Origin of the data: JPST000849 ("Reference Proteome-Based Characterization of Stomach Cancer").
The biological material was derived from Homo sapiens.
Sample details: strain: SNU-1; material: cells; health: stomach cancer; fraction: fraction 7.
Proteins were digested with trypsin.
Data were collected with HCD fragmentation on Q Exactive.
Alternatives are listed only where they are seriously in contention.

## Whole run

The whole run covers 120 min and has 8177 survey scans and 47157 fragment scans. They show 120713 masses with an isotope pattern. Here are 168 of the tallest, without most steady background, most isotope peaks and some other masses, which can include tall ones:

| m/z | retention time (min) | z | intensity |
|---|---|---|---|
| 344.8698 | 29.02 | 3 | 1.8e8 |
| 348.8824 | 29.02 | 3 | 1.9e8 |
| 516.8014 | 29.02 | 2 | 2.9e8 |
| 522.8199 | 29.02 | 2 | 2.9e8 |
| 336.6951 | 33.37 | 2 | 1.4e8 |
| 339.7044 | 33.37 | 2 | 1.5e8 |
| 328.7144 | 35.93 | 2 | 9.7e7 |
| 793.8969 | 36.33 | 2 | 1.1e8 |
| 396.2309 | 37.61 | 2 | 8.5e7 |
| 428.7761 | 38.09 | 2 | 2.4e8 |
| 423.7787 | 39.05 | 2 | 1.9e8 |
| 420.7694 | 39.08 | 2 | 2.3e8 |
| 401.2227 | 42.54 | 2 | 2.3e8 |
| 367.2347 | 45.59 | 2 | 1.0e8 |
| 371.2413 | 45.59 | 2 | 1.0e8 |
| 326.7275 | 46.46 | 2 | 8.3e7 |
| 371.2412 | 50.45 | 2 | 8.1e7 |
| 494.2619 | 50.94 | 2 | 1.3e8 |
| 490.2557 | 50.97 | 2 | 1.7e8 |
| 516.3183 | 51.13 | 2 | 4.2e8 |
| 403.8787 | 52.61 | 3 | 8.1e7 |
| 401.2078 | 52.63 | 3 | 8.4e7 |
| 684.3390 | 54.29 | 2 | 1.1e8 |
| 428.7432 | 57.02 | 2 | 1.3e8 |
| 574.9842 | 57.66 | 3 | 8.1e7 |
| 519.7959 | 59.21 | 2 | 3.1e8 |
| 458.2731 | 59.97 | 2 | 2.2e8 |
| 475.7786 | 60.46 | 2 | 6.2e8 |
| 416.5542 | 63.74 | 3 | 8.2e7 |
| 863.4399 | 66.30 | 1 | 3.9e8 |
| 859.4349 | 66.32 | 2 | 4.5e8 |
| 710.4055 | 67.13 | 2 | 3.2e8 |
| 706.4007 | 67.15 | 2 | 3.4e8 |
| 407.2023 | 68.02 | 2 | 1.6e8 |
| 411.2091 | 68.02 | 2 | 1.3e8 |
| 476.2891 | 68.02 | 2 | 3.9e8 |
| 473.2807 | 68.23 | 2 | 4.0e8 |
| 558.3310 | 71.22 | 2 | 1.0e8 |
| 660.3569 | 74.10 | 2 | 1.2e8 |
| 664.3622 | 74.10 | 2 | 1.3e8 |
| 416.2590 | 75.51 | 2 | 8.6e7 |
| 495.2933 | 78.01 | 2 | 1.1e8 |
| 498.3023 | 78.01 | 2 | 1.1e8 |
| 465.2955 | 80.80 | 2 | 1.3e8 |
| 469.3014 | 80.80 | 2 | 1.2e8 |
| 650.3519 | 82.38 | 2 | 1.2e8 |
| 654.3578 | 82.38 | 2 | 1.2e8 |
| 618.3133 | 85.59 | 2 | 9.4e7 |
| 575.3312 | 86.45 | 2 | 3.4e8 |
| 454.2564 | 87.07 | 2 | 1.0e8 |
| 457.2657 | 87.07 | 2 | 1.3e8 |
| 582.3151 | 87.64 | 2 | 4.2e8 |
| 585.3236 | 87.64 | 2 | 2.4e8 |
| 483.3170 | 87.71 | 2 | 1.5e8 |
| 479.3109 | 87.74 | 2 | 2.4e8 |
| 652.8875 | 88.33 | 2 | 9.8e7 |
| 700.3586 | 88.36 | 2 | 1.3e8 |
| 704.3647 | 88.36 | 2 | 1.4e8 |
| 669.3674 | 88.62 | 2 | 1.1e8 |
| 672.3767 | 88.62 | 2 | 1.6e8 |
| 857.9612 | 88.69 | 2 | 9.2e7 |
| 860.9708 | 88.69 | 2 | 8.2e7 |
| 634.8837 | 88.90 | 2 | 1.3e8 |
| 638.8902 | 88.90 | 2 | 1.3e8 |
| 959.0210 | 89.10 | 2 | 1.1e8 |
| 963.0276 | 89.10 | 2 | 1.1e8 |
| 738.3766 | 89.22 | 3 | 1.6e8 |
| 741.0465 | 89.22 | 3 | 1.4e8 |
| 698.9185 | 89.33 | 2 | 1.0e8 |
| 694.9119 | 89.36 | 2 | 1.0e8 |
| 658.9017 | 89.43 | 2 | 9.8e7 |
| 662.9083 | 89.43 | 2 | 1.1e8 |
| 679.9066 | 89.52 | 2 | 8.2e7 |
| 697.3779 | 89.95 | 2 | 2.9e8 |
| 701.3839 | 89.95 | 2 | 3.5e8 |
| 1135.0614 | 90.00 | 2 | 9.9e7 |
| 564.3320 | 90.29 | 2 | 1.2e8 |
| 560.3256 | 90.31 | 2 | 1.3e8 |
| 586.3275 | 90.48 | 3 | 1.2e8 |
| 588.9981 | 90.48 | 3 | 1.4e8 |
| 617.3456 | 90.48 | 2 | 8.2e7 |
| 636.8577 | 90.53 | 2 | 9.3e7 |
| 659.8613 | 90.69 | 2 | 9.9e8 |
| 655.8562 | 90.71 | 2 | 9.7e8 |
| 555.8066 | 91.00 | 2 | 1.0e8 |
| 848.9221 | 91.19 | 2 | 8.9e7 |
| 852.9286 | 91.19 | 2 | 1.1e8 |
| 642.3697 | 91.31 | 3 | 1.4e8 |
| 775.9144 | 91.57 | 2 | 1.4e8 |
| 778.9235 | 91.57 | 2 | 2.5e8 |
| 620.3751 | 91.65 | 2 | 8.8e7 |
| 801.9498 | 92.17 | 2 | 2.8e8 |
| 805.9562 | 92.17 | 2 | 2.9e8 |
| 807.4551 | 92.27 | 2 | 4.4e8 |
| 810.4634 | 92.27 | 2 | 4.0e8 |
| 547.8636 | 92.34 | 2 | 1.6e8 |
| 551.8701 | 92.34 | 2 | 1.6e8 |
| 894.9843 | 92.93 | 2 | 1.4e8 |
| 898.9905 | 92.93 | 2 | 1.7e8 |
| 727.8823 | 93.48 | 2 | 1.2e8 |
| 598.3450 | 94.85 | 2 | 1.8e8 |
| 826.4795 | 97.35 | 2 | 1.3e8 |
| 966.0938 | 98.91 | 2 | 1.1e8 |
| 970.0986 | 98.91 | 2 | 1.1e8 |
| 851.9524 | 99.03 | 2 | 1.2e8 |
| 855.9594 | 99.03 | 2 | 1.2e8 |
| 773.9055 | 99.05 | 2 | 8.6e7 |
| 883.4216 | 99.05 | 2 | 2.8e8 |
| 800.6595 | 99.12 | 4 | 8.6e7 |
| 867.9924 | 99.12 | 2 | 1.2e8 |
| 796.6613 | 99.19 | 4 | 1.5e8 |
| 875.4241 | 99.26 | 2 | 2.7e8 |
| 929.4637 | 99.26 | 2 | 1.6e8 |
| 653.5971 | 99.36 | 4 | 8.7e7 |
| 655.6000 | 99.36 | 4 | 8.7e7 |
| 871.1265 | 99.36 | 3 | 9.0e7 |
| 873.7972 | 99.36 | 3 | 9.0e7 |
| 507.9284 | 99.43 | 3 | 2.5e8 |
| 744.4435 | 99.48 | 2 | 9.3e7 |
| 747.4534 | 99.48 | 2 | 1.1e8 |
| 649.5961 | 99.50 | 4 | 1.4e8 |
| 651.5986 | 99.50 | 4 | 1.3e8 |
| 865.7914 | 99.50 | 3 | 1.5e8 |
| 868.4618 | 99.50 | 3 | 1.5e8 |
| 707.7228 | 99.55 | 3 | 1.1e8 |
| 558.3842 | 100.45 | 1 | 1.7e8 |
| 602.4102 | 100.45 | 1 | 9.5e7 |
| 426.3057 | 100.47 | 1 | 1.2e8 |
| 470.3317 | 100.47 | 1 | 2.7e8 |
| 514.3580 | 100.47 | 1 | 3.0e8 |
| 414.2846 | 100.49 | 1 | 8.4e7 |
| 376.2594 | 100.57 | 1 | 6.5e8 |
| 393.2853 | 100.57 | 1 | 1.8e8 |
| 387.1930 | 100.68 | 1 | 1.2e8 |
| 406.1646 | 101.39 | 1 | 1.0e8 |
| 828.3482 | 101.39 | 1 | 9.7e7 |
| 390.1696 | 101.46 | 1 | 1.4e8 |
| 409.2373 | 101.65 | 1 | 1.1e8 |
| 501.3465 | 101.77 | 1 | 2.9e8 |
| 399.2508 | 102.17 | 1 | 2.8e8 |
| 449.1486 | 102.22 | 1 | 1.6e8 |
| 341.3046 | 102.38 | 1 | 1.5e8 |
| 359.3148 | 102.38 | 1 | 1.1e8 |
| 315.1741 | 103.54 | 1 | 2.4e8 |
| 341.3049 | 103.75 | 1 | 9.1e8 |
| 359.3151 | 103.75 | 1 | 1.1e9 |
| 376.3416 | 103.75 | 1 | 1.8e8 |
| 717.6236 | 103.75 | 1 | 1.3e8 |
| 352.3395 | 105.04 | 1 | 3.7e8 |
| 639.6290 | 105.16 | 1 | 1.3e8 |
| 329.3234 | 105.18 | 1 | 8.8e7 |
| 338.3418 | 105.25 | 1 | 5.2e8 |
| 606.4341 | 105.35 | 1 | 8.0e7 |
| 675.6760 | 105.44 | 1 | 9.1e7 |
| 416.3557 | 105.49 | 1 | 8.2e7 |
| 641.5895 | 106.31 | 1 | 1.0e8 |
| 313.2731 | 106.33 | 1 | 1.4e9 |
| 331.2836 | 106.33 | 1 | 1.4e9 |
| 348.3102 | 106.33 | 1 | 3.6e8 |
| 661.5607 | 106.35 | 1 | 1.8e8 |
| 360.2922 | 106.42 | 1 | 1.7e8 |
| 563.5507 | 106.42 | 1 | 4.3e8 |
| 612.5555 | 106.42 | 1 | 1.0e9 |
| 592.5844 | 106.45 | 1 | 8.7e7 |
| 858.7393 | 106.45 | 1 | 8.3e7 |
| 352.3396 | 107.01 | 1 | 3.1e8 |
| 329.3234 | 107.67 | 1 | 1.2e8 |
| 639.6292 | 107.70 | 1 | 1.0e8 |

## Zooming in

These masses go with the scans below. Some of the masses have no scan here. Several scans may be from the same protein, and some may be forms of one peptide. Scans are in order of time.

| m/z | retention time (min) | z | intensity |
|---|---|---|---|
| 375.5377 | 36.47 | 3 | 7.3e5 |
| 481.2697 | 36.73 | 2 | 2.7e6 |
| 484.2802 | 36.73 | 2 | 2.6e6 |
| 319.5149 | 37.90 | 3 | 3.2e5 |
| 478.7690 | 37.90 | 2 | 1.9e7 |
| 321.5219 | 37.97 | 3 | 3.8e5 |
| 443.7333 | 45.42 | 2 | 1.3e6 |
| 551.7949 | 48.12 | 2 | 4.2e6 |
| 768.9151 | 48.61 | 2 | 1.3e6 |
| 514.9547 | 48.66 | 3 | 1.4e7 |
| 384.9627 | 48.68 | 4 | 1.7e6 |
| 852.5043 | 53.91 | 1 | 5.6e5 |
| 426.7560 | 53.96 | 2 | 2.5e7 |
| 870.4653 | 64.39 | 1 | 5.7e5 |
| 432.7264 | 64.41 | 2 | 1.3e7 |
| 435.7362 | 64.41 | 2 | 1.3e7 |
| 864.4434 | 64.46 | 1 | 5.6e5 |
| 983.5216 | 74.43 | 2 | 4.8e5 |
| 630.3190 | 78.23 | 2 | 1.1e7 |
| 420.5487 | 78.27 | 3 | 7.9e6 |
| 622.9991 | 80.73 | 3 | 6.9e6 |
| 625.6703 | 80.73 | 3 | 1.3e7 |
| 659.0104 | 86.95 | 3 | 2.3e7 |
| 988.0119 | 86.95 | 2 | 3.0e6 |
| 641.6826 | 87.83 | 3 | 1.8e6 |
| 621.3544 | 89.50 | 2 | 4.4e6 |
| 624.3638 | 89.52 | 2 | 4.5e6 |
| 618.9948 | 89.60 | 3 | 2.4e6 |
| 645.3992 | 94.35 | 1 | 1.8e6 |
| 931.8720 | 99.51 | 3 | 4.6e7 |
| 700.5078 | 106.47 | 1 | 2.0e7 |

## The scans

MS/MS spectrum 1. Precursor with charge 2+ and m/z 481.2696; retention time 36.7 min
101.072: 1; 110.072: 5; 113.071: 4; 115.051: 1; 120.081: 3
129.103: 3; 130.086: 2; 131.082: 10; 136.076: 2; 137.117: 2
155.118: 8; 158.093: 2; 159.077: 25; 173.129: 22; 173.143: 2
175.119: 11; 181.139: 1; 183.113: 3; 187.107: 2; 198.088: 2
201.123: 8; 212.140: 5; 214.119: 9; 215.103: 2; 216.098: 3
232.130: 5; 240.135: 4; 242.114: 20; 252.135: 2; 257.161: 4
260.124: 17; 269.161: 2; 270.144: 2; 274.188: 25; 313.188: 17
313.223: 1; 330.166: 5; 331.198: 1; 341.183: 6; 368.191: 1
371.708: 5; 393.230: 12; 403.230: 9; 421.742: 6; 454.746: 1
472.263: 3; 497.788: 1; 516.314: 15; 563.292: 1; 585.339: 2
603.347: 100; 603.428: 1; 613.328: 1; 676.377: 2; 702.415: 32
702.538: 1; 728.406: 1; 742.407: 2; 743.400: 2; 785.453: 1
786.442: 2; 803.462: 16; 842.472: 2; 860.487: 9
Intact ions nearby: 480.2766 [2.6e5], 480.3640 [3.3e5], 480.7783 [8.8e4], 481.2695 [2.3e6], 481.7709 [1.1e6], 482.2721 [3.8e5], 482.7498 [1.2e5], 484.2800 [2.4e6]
Peaks accounted for:
131.082	a2+
158.093	y1-NH3+
159.077	b2+
173.129	int. TV-CO
175.119	y1+
183.113	int. TV-H2O
187.107	int. VS
201.123	int. TV
232.130	a3+
242.114	b3-H2O+
257.161	y2-NH3+
260.124	b3+
274.188	y2+
330.166	int. SLE
341.183	b4-H2O+
393.230	y7-H2O++
403.230	y3+
421.742	y8-H2O++
472.263	precursor-H2O++
516.314	y4+
585.339	y5-H2O+
603.347	y5+
702.415	y6+
785.453	y7-H2O+
786.442	y7-NH3+
803.462	y7+
842.472	y8-H2O+
860.487	y8+
Hits:
- TGTVSLEVR | firm

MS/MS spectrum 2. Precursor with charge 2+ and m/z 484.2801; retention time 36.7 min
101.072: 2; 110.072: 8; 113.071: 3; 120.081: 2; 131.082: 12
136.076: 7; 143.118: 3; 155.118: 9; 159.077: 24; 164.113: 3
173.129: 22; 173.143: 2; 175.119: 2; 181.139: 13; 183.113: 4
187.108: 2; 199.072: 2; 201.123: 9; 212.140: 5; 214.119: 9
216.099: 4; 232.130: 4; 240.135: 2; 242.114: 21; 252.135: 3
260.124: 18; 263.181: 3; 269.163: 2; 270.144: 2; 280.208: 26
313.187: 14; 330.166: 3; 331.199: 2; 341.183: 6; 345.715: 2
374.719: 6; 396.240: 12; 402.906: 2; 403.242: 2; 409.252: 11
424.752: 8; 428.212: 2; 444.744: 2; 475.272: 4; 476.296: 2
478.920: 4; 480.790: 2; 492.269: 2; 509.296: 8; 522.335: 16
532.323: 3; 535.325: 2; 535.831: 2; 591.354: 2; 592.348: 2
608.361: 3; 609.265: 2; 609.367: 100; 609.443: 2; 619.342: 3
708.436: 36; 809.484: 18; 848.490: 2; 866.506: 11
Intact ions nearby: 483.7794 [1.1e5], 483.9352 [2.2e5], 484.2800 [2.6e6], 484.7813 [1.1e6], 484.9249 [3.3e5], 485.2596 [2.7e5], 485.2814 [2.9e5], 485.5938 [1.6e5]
Against scan 1, this peptide measures about 6.02 Da heavier. Recurring here: scan 1's b2+ and b3+. Moved by the same mass: that scan's y1+ to 181.139, y2+ to 280.208, y3+ to 409.252, y4+ to 522.335, y5+ to 609.367.
Peaks accounted for:
131.082	a2+
159.077	b2+
164.113	y1-NH3+
173.129	int. TV-CO
181.139	y1+
183.113	int. TV-H2O
187.108	int. VS
201.123	int. TV
232.130	a3+
242.114	b3-H2O+
260.124	b3+
263.181	y2-NH3+
280.208	y2+
330.166	int. SLE
341.183	b4-H2O+
345.715	y6-H2O++
396.240	y7-H2O++
409.252	y3+
424.752	y8-H2O++
428.212	b5-H2O+
475.272	precursor-H2O++
522.335	y4+
591.354	y5-H2O+
609.367	y5+
708.436	y6+
809.484	y7+
848.490	y8-H2O+
866.506	y8+
Hits:
- TGTVSLEVR[+6.0201] | firm

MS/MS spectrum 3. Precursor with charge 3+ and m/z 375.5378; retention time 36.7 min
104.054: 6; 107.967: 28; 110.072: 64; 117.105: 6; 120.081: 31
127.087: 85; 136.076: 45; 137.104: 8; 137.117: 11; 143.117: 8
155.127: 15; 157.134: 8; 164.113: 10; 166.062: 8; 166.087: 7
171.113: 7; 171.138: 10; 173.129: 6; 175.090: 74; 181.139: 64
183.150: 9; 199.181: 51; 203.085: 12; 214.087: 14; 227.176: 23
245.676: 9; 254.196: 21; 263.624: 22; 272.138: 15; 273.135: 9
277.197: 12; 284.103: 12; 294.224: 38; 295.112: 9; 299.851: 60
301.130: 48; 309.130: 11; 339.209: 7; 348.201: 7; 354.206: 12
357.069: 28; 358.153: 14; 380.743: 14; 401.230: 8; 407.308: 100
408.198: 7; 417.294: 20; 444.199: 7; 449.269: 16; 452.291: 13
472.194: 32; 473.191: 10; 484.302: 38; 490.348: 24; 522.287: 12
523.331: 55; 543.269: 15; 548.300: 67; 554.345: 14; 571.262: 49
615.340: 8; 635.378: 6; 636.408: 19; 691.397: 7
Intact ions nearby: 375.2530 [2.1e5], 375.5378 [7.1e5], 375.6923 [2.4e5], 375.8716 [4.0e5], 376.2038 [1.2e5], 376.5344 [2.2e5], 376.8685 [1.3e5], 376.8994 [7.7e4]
Peaks accounted for:
104.054	immonium M
110.072	immonium H
136.076	immonium Y
164.113	y1-NH3+
181.139	y1+
273.135	a2+
277.197	y2-NH3+
294.224	y2+
301.130	b2+
309.130	int. HGN
354.206	precursor-CH4SO+++
358.153	b3+
407.308	y3+
408.198	int. HGNV
444.199	a4+
472.194	b4+
490.348	y4-CH4SO+
543.269	a5+
554.345	y4+
571.262	b5+
Hits:
- YHGNVM[+15.9949]LLR[+6.0201] | firm

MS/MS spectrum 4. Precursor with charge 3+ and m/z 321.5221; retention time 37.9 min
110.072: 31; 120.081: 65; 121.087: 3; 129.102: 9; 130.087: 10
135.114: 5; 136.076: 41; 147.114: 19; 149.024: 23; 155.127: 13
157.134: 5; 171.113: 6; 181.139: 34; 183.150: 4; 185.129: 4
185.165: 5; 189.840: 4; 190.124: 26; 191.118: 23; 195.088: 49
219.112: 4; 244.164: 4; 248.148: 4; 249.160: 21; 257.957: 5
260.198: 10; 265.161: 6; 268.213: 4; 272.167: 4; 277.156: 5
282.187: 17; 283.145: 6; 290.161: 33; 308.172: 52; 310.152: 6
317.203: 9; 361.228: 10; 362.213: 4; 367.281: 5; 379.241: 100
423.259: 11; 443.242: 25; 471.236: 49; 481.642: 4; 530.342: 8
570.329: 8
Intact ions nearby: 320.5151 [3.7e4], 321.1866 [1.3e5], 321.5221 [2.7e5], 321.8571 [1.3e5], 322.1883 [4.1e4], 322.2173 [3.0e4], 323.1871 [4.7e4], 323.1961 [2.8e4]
Peaks accounted for:
110.072	immonium H
136.076	immonium Y
171.113	int. GL
181.139	y1+
190.124	y3++
195.088	b2+
249.160	int. LY-CO
265.161	y2-NH3+
277.156	int. LY
282.187	y2+
290.161	b3-H2O+
308.172	b3+
361.228	y3-H2O+
362.213	y3-NH3+
379.241	y3+
443.242	a4+
471.236	b4+
Hits:
- HGLYLPTR[+6.0201] | firm

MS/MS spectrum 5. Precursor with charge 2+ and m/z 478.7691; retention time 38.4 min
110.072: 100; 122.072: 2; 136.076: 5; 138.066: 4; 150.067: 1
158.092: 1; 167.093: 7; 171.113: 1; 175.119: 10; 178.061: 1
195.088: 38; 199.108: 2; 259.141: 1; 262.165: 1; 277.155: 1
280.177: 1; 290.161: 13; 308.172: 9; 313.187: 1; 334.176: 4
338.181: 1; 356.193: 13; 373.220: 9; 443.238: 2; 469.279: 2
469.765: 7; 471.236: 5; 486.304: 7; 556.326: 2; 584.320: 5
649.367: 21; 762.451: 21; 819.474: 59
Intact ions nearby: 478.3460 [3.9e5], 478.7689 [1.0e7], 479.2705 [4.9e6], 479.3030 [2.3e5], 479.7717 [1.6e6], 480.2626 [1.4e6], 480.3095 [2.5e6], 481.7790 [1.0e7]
Relative to scan 4, this peptide measures about 6.02 Da lighter. Recurring here: that scan's b2+, b3+ and b4+. Moved by the same mass: that scan's y1+ to 175.119, y3+ to 373.220.
Peaks accounted for:
110.072	immonium H
136.076	immonium Y
158.092	y1-NH3+
167.093	a2+
171.113	int. GL
175.119	y1+
195.088	b2+
199.108	int. PT
259.141	y2-NH3+
277.155	int. LY
280.177	a3+
290.161	b3-H2O+
308.172	b3+
334.176	int. GLY
356.193	y3-NH3+
373.220	y3+
443.238	a4+
469.279	y4-NH3+
469.765	precursor-H2O++
471.236	b4+
486.304	y4+
556.326	a5+
584.320	b5+
649.367	y5+
762.451	y6+
819.474	y7+
Hits:
- HGLYLPTR | firm

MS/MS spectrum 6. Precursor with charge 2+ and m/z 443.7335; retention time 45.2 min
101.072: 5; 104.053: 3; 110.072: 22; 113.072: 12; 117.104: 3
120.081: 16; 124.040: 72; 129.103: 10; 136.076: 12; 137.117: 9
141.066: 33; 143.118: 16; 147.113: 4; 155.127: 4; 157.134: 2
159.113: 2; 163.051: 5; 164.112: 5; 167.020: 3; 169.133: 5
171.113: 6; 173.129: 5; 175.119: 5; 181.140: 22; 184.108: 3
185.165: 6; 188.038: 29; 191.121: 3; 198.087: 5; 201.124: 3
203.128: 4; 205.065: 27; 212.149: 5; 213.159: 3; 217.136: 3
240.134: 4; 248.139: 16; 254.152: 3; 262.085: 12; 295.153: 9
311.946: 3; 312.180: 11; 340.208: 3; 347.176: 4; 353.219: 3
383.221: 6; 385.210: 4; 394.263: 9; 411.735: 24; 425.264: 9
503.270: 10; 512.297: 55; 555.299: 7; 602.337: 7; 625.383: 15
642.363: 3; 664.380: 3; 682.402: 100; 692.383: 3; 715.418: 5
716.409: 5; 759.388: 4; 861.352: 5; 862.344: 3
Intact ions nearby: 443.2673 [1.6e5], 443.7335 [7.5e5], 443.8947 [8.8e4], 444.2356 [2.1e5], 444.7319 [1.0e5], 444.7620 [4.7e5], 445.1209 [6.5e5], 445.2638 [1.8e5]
Peaks accounted for:
104.053	immonium M
141.066	b2-CH4SO+
143.118	int. GL-CO
164.112	y1-NH3+
171.113	int. GL
173.129	int. LS-CO
181.140	y1+
198.087	b3-CH4SO+
201.124	int. LS
205.065	b2+
248.139	y4-NH3++
262.085	b3+
295.153	y2-NH3+
312.180	y2+
411.735	precursor-CH4SO++
425.264	y3+
512.297	y4+
625.383	y5+
682.402	y6+
Hits:
- GM[+15.9949]GLSLMR[+6.0201] | firm

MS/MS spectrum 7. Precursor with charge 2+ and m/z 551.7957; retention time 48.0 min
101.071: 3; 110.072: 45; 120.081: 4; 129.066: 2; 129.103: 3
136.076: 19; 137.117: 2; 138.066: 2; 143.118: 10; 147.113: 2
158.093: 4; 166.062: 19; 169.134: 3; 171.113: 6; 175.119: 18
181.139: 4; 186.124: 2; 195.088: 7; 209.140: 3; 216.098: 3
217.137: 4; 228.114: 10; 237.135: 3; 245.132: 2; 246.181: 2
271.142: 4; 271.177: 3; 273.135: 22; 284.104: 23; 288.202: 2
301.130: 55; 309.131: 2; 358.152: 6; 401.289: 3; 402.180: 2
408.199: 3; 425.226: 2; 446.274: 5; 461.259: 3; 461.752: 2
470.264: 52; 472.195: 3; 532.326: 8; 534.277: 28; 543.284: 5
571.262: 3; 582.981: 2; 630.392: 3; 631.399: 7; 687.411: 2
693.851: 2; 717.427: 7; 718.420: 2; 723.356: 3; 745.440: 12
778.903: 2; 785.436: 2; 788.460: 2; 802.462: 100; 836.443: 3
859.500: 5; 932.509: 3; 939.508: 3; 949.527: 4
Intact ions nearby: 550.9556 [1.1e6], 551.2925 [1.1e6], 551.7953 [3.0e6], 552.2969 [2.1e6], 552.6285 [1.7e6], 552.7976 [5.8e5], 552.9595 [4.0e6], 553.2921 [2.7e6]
Compared with scan 3, the neutral mass is about 22.01 Da lighter. Shared peaks include that scan's b2+, b3+, b4+ and b5+. Moved by the same mass: scan 3's y4+ to 532.326.
Peaks accounted for:
110.072	immonium H
136.076	immonium Y
158.093	y1-NH3+
175.119	y1+
195.088	int. HG
217.137	int. ML-CO
245.132	int. ML
271.142	int. GNV
271.177	y2-NH3+
273.135	a2+
288.202	y2+
301.130	b2+
309.131	int. HGN
358.152	b3+
401.289	y3+
402.180	int. GNVM
408.199	b7++
461.752	y8-NH3++
470.264	y8++
472.195	b4+
532.326	y4+
543.284	precursor-NH3++
571.262	b5+
631.399	y5+
745.440	y6+
785.436	y7-NH3+
802.462	y7+
Hits:
- YHGNVMLLR | firm

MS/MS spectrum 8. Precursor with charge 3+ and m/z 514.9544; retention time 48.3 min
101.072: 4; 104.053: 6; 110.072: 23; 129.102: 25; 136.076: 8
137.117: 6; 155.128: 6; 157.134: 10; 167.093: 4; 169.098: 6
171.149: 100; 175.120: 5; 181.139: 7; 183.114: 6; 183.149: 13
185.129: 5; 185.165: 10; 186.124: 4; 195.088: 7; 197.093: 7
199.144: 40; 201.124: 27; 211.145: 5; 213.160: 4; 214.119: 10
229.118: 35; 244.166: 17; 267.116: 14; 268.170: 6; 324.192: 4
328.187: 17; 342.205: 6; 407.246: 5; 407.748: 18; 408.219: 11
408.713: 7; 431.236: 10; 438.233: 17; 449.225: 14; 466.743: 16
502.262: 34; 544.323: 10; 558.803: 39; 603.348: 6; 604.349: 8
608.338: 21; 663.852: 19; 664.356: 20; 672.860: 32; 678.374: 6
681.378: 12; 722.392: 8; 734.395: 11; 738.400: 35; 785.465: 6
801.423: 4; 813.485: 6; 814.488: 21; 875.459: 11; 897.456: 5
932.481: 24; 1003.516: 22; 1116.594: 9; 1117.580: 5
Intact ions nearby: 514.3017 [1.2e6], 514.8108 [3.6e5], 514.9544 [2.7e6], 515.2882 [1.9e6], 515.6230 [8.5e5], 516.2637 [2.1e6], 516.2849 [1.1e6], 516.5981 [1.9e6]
Peaks accounted for:
110.072	immonium H
136.076	immonium Y
157.134	int. LA-CO
167.093	int. GH-CO
171.149	a2+
181.139	y1+
185.129	int. LA
185.165	int. VL-CO
195.088	int. GH
199.144	b2+
201.124	int. VE-CO
213.160	int. VL
229.118	int. VE
268.170	y2+
324.192	int. EVL-H2O
328.187	b3+
342.205	int. EVL
431.236	y3+
438.233	y7++
466.743	y8++
502.262	y9++
544.323	y4+
558.803	y10++
608.338	y11++
663.852	y12-H2O++
664.356	y5-NH3+
672.860	y12++
681.378	y5+
722.392	y13++
738.400	y6+
875.459	y7+
932.481	y8+
1003.516	y9+
1116.594	y10+
Hits:
- VVEVLAGHGHLYSR[+6.0201] | firm

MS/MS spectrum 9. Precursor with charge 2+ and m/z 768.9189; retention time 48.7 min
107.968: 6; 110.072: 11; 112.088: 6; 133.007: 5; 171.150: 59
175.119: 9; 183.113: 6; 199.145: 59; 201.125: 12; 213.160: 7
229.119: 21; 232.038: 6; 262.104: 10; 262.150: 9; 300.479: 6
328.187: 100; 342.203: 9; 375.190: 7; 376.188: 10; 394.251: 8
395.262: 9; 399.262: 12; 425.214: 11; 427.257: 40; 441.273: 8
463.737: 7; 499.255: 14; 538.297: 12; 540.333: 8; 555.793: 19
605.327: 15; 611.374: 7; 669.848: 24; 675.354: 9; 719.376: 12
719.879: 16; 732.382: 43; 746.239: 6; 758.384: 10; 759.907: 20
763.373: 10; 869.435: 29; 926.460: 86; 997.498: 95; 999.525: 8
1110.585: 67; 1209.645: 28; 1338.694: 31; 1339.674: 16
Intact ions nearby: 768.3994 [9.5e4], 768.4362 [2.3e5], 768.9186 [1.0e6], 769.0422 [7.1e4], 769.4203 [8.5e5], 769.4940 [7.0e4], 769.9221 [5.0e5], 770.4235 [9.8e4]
Relative to scan 8, the neutral mass is about 6.02 Da lighter. Recurring here: that scan's b2+ and b3+. Shifted by that mass: that scan's y1+ to 175.119, y2+ to 262.150, y3+ to 425.214, y4+ to 538.297, y5+ to 675.354.
Peaks accounted for:
110.072	immonium H
112.088	immonium R-NH3
171.150	a2+
175.119	y1+
199.145	b2+
201.125	int. VE-CO
213.160	int. VL
229.119	int. VE
262.150	y2+
328.187	b3+
342.203	int. EVL
399.262	a4+
425.214	y3+
427.257	b4+
441.273	int. VEVL
463.737	y8++
499.255	y9++
538.297	y4+
540.333	b5+
555.793	y10++
605.327	y11++
611.374	b6+
669.848	y12++
675.354	y5+
719.376	y13++
719.879	y13++ M+1
732.382	y6+
759.907	precursor-H2O++
869.435	y7+
926.460	y8+
997.498	y9+
999.525	b10+
1110.585	y10+
1209.645	y11+
1338.694	y12+
Hits:
- VVEVLAGHGHLYSR | firm

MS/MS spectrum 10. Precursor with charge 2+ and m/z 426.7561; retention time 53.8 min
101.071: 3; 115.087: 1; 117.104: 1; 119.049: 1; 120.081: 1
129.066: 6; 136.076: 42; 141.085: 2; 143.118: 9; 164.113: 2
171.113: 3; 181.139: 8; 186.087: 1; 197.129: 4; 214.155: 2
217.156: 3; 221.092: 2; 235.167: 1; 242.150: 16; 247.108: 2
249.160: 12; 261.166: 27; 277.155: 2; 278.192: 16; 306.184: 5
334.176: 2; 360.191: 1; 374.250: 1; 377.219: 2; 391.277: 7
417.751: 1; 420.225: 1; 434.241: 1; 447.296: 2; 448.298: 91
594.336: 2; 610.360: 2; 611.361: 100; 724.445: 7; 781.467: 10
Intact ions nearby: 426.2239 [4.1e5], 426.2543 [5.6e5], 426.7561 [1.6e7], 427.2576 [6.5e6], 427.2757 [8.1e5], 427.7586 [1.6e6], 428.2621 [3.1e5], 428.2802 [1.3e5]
Peaks accounted for:
101.071	a2+
129.066	b2+
136.076	immonium Y
143.118	int. GL-CO
164.113	y1-NH3+
171.113	int. GL
181.139	y1+
214.155	a3+
221.092	int. YG
242.150	b3+
249.160	int. LY-CO
261.166	y2-NH3+
277.155	int. LY
278.192	y2+
306.184	y5++
334.176	int. GLY
374.250	y3-NH3+
391.277	y3+
417.751	precursor-H2O++
448.298	y4+
594.336	y5-NH3+
611.361	y5+
724.445	y6+
781.467	y7+
Hits:
- AGLYGLPR[+6.0201] | firm

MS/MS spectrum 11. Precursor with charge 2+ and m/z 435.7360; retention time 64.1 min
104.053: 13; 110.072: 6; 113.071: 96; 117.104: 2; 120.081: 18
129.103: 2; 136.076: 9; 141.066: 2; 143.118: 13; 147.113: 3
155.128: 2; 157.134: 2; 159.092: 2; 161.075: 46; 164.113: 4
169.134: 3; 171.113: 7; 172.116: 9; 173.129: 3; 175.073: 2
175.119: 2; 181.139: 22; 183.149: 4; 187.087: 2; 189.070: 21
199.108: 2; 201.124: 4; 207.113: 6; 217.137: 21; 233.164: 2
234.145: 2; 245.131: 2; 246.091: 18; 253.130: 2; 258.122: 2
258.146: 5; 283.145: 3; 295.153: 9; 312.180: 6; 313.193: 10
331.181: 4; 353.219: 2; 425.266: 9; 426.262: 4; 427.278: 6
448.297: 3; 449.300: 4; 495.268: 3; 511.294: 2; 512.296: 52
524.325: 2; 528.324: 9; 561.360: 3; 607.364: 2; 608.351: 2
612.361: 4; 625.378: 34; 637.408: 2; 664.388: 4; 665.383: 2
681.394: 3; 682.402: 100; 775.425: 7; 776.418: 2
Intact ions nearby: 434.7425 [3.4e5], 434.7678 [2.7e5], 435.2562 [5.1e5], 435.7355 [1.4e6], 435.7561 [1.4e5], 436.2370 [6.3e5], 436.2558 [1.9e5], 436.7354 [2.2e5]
Against scan 6, this peptide measures about 16.00 Da lighter. The peaks in common include that scan's y1+, y2+, y3+, y4+, y5+ and y6+. Shifted by that mass: that scan's b2+ to 189.070, b3+ to 246.091.
Peaks accounted for:
104.053	immonium M
143.118	int. GL-CO
161.075	a2+
164.113	y1-NH3+
171.113	int. GL
173.129	int. LS-CO
181.139	y1+
189.070	b2+
201.124	int. LS
217.137	int. LM-CO
245.131	int. LM
246.091	b3+
258.146	int. GLS
295.153	y2-NH3+
312.180	y2+
313.193	y5++
425.266	y3+
495.268	y4-NH3+
512.296	y4+
607.364	y5-H2O+
608.351	y5-NH3+
625.378	y5+
664.388	y6-H2O+
682.402	y6+
Hits:
- GMGLSLMR[+6.0201] | firm

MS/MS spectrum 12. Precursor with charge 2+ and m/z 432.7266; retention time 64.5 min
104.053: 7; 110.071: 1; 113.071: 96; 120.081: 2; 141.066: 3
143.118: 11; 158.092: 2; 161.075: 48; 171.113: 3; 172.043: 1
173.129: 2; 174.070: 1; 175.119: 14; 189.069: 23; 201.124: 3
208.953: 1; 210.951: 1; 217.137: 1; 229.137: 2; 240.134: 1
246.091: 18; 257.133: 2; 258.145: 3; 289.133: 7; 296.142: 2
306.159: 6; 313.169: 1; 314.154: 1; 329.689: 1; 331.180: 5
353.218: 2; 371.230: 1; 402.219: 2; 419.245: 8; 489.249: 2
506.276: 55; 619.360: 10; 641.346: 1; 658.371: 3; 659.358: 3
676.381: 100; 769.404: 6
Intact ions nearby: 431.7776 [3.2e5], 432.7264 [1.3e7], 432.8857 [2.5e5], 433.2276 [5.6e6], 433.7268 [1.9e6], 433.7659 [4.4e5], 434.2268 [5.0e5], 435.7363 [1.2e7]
Compared with scan 11, this peptide measures about 6.02 Da lighter. Recurring here: scan 11's b2+ and b3+. Shifted by that mass: that scan's y1+ to 175.119, y2+ to 306.159, y3+ to 419.245, y4+ to 506.276, y5+ to 619.360.
Peaks accounted for:
104.053	immonium M
143.118	int. GL-CO
158.092	y1-NH3+
161.075	a2+
171.113	int. GL
173.129	int. LS-CO
175.119	y1+
189.069	b2+
201.124	int. LS
240.134	int. GLS-H2O
246.091	b3+
258.145	int. GLS
289.133	y2-NH3+
306.159	y2+
329.689	y6-H2O++
371.230	int. GLSL
402.219	y3-NH3+
419.245	y3+
489.249	y4-NH3+
506.276	y4+
619.360	y5+
658.371	y6-H2O+
659.358	y6-NH3+
676.381	y6+
Hits:
- GMGLSLMR | firm

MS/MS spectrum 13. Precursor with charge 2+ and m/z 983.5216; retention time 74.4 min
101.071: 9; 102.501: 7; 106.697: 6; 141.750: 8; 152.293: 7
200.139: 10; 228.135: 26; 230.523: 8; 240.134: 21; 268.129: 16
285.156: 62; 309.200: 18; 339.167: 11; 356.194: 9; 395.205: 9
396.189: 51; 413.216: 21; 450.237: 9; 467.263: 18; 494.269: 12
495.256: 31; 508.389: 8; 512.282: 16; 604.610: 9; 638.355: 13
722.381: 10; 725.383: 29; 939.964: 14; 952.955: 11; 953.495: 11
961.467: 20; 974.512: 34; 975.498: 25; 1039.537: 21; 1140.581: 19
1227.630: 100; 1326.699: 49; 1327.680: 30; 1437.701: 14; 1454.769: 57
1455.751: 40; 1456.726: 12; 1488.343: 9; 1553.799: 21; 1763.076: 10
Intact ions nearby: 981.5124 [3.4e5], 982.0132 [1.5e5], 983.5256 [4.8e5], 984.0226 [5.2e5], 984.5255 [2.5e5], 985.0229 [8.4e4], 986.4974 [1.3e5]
Peaks accounted for:
101.071	a1+
200.139	int. VQ-CO
228.135	int. VQ
268.129	b3-NH3+
285.156	b3+
309.200	y3+
356.194	int. QVQ
395.205	b4-H2O+
396.189	b4-NH3+
413.216	b4+
494.269	b5-H2O+
495.256	b5-NH3+
512.282	b5+
638.355	y6+
722.381	b7-NH3+
725.383	y7+
974.512	precursor-H2O++
1039.537	y10+
1140.581	y11+
1227.630	y12+
1326.699	y13+
1437.701	y14-NH3+
1454.769	y14+
1553.799	y15+
Hits:
- QGVQVQVSTSNISSLEGAR[+6.0201] | firm

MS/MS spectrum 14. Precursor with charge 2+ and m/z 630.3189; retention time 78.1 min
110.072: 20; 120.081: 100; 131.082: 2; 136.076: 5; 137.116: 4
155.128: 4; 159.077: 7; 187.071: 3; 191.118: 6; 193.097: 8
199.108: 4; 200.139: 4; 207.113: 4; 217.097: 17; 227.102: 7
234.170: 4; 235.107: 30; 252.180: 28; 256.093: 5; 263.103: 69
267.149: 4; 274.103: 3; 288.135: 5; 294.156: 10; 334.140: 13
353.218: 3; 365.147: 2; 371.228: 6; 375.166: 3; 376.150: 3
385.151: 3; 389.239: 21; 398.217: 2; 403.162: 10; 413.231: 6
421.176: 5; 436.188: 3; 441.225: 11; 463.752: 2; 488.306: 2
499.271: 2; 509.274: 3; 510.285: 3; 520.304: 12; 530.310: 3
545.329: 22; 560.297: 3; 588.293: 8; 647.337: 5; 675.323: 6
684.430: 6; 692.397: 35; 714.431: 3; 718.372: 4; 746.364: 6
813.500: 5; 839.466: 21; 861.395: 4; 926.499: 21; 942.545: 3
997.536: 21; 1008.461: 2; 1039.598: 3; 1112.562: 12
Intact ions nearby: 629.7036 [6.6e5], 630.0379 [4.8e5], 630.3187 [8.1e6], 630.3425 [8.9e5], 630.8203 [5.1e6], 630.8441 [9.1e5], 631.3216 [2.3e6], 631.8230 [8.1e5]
Peaks accounted for:
110.072	immonium H
120.081	immonium F
131.082	int. AS-CO
137.116	y1-H2O+
155.128	y1+
159.077	int. AS
187.071	int. DA
234.170	y2-H2O+
235.107	a2+
252.180	y2+
256.093	int. DAS-H2O
263.103	b2+
274.103	int. DAS
294.156	int. GVH
334.140	b3+
371.228	y3-H2O+
389.239	y3+
403.162	b4-H2O+
421.176	b4+
441.225	int. FGVH
463.752	y8++
488.306	y4+
499.271	y9++
545.329	y5+
692.397	y6+
839.466	y7+
926.499	y8+
997.536	y9+
1008.461	b9+
1112.562	y10+
Hits:
- FDASFFGVHPK[+8.0142] | firm

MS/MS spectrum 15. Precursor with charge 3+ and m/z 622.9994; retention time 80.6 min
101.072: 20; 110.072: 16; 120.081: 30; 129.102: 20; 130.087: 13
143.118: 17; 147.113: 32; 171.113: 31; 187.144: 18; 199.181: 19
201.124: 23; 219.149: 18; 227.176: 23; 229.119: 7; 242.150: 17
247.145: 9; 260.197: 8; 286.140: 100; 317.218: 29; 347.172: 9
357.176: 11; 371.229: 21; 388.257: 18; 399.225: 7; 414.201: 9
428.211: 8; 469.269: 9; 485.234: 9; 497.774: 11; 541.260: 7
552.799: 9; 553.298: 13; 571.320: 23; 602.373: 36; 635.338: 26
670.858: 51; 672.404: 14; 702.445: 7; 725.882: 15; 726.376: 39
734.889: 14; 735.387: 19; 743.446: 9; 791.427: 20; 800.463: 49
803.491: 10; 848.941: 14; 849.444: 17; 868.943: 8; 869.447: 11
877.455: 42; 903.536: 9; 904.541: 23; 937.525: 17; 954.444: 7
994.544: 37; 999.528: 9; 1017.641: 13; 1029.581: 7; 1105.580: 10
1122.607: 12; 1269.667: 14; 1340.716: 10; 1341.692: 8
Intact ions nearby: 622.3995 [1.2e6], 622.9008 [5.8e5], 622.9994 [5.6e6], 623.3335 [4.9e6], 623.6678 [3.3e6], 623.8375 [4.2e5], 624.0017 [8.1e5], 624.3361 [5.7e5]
Peaks accounted for:
101.072	immonium Q
110.072	immonium H
120.081	immonium F
129.102	y1-H2O+
130.087	y1-NH3+
143.118	a2+
147.113	y1+
171.113	b2+
201.124	int. DL-CO
229.119	int. DL
242.150	int. LQ
260.197	y2+
286.140	b3+
317.218	y3+
347.172	int. QAF
357.176	int. DLQ
371.229	y4-NH3+
388.257	y4+
399.225	b4+
414.201	int. GDLQ
428.211	int. DLQA
469.269	y10++
497.774	y11++
553.298	y12-NH3++
635.338	y13++
670.858	y14++
672.404	y7+
726.376	y15-NH3++
734.889	y15++
735.387	y15++ M+1
743.446	y8+
791.427	y16++
800.463	y9+
848.941	y17++
849.444	y17++ M+1
868.943	y18-NH3++
869.447	y18-NH3++ M+1
877.455	y18++
937.525	y10+
994.544	y11+
1105.580	y12-NH3+
1122.607	y12+
1269.667	y13+
1340.716	y14+
Hits:
- IGDLQAFQGHGAGNLAGLK | firm

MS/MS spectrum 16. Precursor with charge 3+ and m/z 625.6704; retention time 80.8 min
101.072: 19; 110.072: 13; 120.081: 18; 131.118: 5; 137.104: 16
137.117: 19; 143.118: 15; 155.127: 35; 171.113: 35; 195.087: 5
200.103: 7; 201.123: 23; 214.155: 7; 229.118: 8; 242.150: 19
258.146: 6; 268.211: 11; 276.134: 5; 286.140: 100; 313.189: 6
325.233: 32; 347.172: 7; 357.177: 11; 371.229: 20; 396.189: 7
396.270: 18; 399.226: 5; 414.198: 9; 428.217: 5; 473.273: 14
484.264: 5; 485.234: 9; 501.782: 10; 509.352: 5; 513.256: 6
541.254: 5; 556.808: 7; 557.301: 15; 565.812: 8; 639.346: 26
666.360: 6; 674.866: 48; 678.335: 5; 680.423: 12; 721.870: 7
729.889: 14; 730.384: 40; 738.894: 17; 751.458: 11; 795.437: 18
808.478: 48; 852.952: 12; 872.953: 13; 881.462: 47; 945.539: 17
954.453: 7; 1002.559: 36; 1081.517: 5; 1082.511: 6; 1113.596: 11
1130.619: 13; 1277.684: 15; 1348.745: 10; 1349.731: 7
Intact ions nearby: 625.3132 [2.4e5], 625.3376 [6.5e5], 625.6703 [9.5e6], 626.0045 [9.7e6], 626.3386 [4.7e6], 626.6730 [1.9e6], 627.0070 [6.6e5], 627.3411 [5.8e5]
Relative to scan 15, this peptide measures about 8.01 Da heavier. The peaks in common include scan 15's b2+, b3+ and b4+. Moved by the same mass: scan 15's y1+ to 155.127, y2+ to 268.211, y3+ to 325.233, y4+ to 396.270, y7+ to 680.423.
Peaks accounted for:
101.072	immonium Q
110.072	immonium H
120.081	immonium F
137.117	y1-H2O+
143.118	a2+
155.127	y1+
171.113	b2+
195.087	int. GH
200.103	int. QA
201.123	int. DL-CO
214.155	int. LQ-CO
229.118	int. DL
242.150	int. LQ
258.146	a3+
268.211	y2+
276.134	int. FQ
286.140	b3+
313.189	int. LQA
325.233	y3+
347.172	int. QAF
357.177	int. DLQ
371.229	a4+
396.270	y4+
399.226	b4+
414.198	int. GDLQ
428.217	int. DLQA
473.273	y10++
501.782	y11++
509.352	y5+
557.301	y12-NH3++
565.812	y12++
639.346	y13++
666.360	y14-NH3++
674.866	y14++
680.423	y7+
730.384	y15-NH3++
738.894	y15++
751.458	y8+
795.437	y16++
808.478	y9+
852.952	y17++
872.953	y18-NH3++
881.462	y18++
945.539	y10+
1002.559	y11+
1113.596	y12-NH3+
1130.619	y12+
1277.684	y13+
Hits:
- IGDLQAFQGHGAGNLAGLK[+8.0142] | firm

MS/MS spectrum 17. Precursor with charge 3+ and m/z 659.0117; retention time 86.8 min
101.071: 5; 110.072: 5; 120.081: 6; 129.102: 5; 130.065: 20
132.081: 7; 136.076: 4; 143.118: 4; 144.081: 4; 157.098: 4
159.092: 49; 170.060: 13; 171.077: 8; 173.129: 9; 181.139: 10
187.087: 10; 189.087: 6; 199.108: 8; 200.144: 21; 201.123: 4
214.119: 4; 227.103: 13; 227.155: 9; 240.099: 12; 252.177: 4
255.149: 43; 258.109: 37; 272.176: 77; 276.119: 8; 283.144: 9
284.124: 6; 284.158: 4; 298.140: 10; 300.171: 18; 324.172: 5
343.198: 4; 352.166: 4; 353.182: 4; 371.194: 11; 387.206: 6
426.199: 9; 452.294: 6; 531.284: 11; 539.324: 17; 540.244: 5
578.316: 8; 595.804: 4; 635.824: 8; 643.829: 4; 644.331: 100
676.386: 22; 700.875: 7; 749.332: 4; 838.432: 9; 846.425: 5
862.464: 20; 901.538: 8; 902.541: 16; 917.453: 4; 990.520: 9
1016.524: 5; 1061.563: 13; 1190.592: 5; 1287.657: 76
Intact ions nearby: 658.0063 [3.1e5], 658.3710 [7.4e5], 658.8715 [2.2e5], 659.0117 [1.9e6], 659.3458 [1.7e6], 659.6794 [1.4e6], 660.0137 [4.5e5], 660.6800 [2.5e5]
Peaks accounted for:
101.071	immonium Q
110.072	immonium H
159.092	immonium W
171.077	int. ST-H2O
173.129	int. LS-CO
181.139	y1+
189.087	int. ST
199.108	int. PE-CO
201.123	int. LS
227.103	int. PE
252.177	y2+
258.109	int. STS-H2O
272.176	a2+
276.119	int. STS
298.140	int. PEA
300.171	b2+
387.206	b3+
426.199	int. PEAQ
452.294	y4+
531.284	y9++
539.324	y5+
595.804	y10++
635.824	y11-NH3++
644.331	y11++
676.386	y6+
700.875	y12++
838.432	y15++
862.464	y7+
990.520	y8+
1061.563	y9+
1190.592	y10+
1287.657	y11+
Hits:
- WLSTSIPEAQWHSSLAR[+6.0201] | firm

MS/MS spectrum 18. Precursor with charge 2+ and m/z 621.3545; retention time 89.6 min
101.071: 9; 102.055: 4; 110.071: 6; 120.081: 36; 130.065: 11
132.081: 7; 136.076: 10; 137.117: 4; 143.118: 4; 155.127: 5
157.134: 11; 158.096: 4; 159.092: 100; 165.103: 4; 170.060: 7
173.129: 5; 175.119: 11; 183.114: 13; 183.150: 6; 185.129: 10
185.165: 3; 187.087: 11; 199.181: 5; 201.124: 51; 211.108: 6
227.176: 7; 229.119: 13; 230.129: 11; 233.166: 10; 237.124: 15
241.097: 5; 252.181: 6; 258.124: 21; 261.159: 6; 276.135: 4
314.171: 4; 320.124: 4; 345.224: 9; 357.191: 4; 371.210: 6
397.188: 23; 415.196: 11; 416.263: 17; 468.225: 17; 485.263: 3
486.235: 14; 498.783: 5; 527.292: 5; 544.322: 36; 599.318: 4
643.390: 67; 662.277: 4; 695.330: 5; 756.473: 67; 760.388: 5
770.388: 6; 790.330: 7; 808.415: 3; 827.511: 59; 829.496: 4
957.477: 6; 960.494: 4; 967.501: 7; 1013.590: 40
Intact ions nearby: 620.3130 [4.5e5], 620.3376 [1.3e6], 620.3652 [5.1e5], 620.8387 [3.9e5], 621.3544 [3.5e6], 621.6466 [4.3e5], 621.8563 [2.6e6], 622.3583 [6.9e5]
Peaks accounted for:
101.071	immonium Q
102.055	a1+
157.134	int. AL-CO
159.092	immonium W
175.119	y1+
185.129	int. AL
201.124	a2+
211.108	b2-H2O+
229.119	b2+
230.129	int. WA-CO
258.124	int. WA
345.224	y3+
357.191	int. VWA
371.210	int. WAL
397.188	b3-H2O+
415.196	b3+
416.263	y4+
468.225	b4-H2O+
486.235	b4+
498.783	y9-NH3++
527.292	y5-NH3+
544.322	y5+
599.318	b5+
643.390	y6+
756.473	y7+
827.511	y8+
1013.590	y9+
Hits:
- EVWALVQAGIR | firm

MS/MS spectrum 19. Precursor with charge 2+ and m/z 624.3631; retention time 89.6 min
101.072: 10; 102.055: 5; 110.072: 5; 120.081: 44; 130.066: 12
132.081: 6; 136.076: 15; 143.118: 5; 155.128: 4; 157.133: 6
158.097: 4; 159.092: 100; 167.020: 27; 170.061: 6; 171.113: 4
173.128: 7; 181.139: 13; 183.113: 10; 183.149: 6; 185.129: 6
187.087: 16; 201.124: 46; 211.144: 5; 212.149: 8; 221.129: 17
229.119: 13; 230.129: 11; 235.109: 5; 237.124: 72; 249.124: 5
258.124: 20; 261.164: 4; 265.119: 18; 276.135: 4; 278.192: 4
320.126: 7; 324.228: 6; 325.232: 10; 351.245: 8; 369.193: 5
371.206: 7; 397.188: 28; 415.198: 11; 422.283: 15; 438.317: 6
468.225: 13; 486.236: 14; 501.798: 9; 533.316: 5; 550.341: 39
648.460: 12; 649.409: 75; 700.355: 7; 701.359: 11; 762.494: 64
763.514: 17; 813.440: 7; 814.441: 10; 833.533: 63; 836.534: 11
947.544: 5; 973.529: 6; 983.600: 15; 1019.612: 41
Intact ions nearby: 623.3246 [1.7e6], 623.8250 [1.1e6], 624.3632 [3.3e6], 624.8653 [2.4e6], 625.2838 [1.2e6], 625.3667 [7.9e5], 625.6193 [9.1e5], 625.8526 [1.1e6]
Against scan 18, the neutral mass is about 6.02 Da heavier. Shared peaks include that scan's b2+, b3+ and b4+. Shifted by that mass: that scan's y1+ to 181.139, y3+ to 351.245, y4+ to 422.283, y5+ to 550.341, y6+ to 649.409.
Peaks accounted for:
101.072	immonium Q
102.055	a1+
143.118	int. GI-CO
157.133	int. AL-CO
159.092	immonium W
171.113	int. GI
181.139	y1+
185.129	int. AL
201.124	a2+
229.119	b2+
230.129	int. WA-CO
258.124	int. WA
351.245	y3+
371.206	int. WAL
397.188	b3-H2O+
415.198	b3+
422.283	y4+
468.225	b4-H2O+
486.236	b4+
501.798	y9-NH3++
533.316	y5-NH3+
550.341	y5+
649.409	y6+
762.494	y7+
833.533	y8+
1019.612	y9+
Hits:
- EVWALVQAGIR[+6.0201] | firm

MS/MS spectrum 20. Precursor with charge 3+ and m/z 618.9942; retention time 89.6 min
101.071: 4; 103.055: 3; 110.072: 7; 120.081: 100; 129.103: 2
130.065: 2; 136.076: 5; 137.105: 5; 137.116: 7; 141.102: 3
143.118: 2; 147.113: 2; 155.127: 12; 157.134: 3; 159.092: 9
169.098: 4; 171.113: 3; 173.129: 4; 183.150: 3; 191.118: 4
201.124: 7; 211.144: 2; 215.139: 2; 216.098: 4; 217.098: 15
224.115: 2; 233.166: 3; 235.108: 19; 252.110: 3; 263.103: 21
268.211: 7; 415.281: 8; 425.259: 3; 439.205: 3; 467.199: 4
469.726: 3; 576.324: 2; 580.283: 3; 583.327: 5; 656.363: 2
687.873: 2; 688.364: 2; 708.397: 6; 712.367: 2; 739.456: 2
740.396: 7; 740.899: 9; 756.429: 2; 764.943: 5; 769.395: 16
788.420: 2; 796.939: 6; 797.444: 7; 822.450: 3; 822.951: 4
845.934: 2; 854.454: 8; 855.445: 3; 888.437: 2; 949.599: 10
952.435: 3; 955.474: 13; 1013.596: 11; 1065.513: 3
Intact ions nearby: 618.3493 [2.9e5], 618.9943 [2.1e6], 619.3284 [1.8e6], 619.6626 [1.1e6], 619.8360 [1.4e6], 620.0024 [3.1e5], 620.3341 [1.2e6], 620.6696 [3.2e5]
Peaks accounted for:
101.071	immonium Q
110.072	immonium H
120.081	immonium F
137.116	y1-H2O+
143.118	int. LG-CO
155.127	y1+
171.113	int. LG
173.129	int. LS-CO
183.150	int. PL-CO
201.124	int. LS
211.144	int. PL
216.098	int. SQ
224.115	int. NH-CO
235.108	a2+
252.110	int. NH
263.103	b2+
268.211	y2+
415.281	y3+
467.199	int. SQNH
688.364	y12-NH3++
708.397	y13-CH4SO++
739.456	y7-CH4SO+
740.396	y13++
740.899	y13++ M+1
764.943	y14-CH4SO++
788.420	y14-NH3++
796.939	y14++
797.444	y14++ M+1
822.450	y15-CH4SO++
822.951	y15-CH4SO++ M+1
845.934	y15-NH3++
854.454	y15++
949.599	y9-CH4SO+
1013.596	y9+
Hits:
- FDLSQNHPLGM[+15.9949]AIFLK[+8.0142] | good

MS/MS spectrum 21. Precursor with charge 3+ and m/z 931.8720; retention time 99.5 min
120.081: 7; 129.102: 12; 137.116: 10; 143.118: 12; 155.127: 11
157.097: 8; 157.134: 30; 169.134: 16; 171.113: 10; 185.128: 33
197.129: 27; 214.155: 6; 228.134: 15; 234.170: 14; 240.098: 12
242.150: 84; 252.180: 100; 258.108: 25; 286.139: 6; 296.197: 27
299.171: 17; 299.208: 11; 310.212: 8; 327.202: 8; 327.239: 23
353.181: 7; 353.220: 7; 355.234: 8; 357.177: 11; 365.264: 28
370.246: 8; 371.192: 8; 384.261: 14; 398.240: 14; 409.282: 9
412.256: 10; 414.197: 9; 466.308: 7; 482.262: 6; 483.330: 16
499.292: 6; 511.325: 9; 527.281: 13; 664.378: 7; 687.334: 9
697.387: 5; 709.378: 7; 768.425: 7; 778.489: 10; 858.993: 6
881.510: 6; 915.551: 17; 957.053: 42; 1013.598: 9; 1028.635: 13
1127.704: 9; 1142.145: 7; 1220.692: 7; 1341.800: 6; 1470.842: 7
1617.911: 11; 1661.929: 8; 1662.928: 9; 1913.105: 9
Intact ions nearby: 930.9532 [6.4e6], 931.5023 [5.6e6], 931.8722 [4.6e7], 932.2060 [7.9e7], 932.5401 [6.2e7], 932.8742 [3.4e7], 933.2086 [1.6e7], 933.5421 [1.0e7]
Peaks accounted for:
120.081	immonium F
129.102	int. GV-CO
137.116	y1-H2O+
143.118	int. LG-CO
155.127	y1+
157.097	int. GV
157.134	a2+
169.134	int. PV-CO
171.113	int. LG
185.128	b2+
197.129	int. PV
214.155	a3+
228.134	int. GLG
234.170	y2-H2O+
240.098	int. EQ-H2O
242.150	b3+
252.180	y2+
258.108	int. EQ
286.139	int. GVE
296.197	int. PVV
310.212	int. LPV
327.202	int. GLGV
327.239	a4+
353.181	int. EQL-H2O
355.234	b4+
357.177	int. VEQ
365.264	y3+
371.192	int. EQL
384.261	a5+
409.282	int. LPVV
412.256	b5+
414.197	int. GVEQ
483.330	a6+
511.325	b6+
687.334	int. PVVFED
768.425	b8+
778.489	y7+
858.993	y15++
881.510	b9+
915.551	y8+
957.053	y17++
1013.598	y18++
1028.635	y9+
1127.704	y10+
1142.145	y20++
1341.800	y12+
1470.842	y13+
1617.911	y14+
1913.105	y17+
Hits:
- ALGLGVEQLPVVFEDVVLHQATILPK[+8.0142] | firm

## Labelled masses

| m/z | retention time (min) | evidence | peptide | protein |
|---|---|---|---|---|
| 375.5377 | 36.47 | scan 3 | YHGNVM[+15.9949]LLR[+6.0201] | FASN |
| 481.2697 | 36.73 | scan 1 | TGTVSLEVR | FASN |
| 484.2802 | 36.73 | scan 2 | TGTVSLEVR[+6.0201] | FASN |
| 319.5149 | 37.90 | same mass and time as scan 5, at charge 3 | HGLYLPTR | FASN |
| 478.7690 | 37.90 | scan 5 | HGLYLPTR | FASN |
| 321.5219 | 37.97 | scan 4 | HGLYLPTR[+6.0201] | FASN |
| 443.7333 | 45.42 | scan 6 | GM[+15.9949]GLSLMR[+6.0201] | FASN |
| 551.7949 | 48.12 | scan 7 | YHGNVMLLR | FASN |
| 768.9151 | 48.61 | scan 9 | VVEVLAGHGHLYSR | FASN |
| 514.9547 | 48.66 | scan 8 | VVEVLAGHGHLYSR[+6.0201] | FASN |
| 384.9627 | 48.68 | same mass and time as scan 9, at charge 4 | VVEVLAGHGHLYSR | FASN |
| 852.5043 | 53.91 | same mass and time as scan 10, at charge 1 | AGLYGLPR[+6.0201] | FASN |
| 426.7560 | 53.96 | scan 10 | AGLYGLPR[+6.0201] | FASN |
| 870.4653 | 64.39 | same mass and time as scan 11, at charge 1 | GMGLSLMR[+6.0201] | FASN |
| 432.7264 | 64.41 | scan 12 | GMGLSLMR | FASN |
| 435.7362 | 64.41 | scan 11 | GMGLSLMR[+6.0201] | FASN |
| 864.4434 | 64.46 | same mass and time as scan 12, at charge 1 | GMGLSLMR | FASN |
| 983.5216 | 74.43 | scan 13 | QGVQVQVSTSNISSLEGAR[+6.0201] | FASN |
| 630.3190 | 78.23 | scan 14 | FDASFFGVHPK[+8.0142] | FASN |
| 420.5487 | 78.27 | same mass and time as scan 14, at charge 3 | FDASFFGVHPK[+8.0142] | FASN |
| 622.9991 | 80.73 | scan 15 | IGDLQAFQGHGAGNLAGLK | SLC3A2 |
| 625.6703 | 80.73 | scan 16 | IGDLQAFQGHGAGNLAGLK[+8.0142] | SLC3A2 |
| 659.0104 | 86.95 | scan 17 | WLSTSIPEAQWHSSLAR[+6.0201] | FASN |
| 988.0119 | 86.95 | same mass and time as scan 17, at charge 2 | WLSTSIPEAQWHSSLAR[+6.0201] | FASN |
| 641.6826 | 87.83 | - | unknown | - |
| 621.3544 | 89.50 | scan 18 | EVWALVQAGIR | FASN |
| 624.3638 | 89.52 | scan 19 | EVWALVQAGIR[+6.0201] | FASN |
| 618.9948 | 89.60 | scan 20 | FDLSQNHPLGM[+15.9949]AIFLK[+8.0142] | FASN |
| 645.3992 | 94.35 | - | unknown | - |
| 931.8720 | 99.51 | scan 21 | ALGLGVEQLPVVFEDVVLHQATILPK[+8.0142] | FASN |
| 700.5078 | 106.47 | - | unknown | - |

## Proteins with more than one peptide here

- Scans 1, 2, 3, 4, 5, 6, 7, 8, 9, 10, 11, 12, 13, 14, 17, 18, 19, 20 and 21: 12 peptides of Fatty acid synthase (FASN, P49327). These scans cover residues 42-49, 60-70, 505-512, 712-728, 902-936, 1044-1051, 1242-1255, 1772-1787, 1809-1819, 1935-1953 and 2439-2447 of its 2511 residues.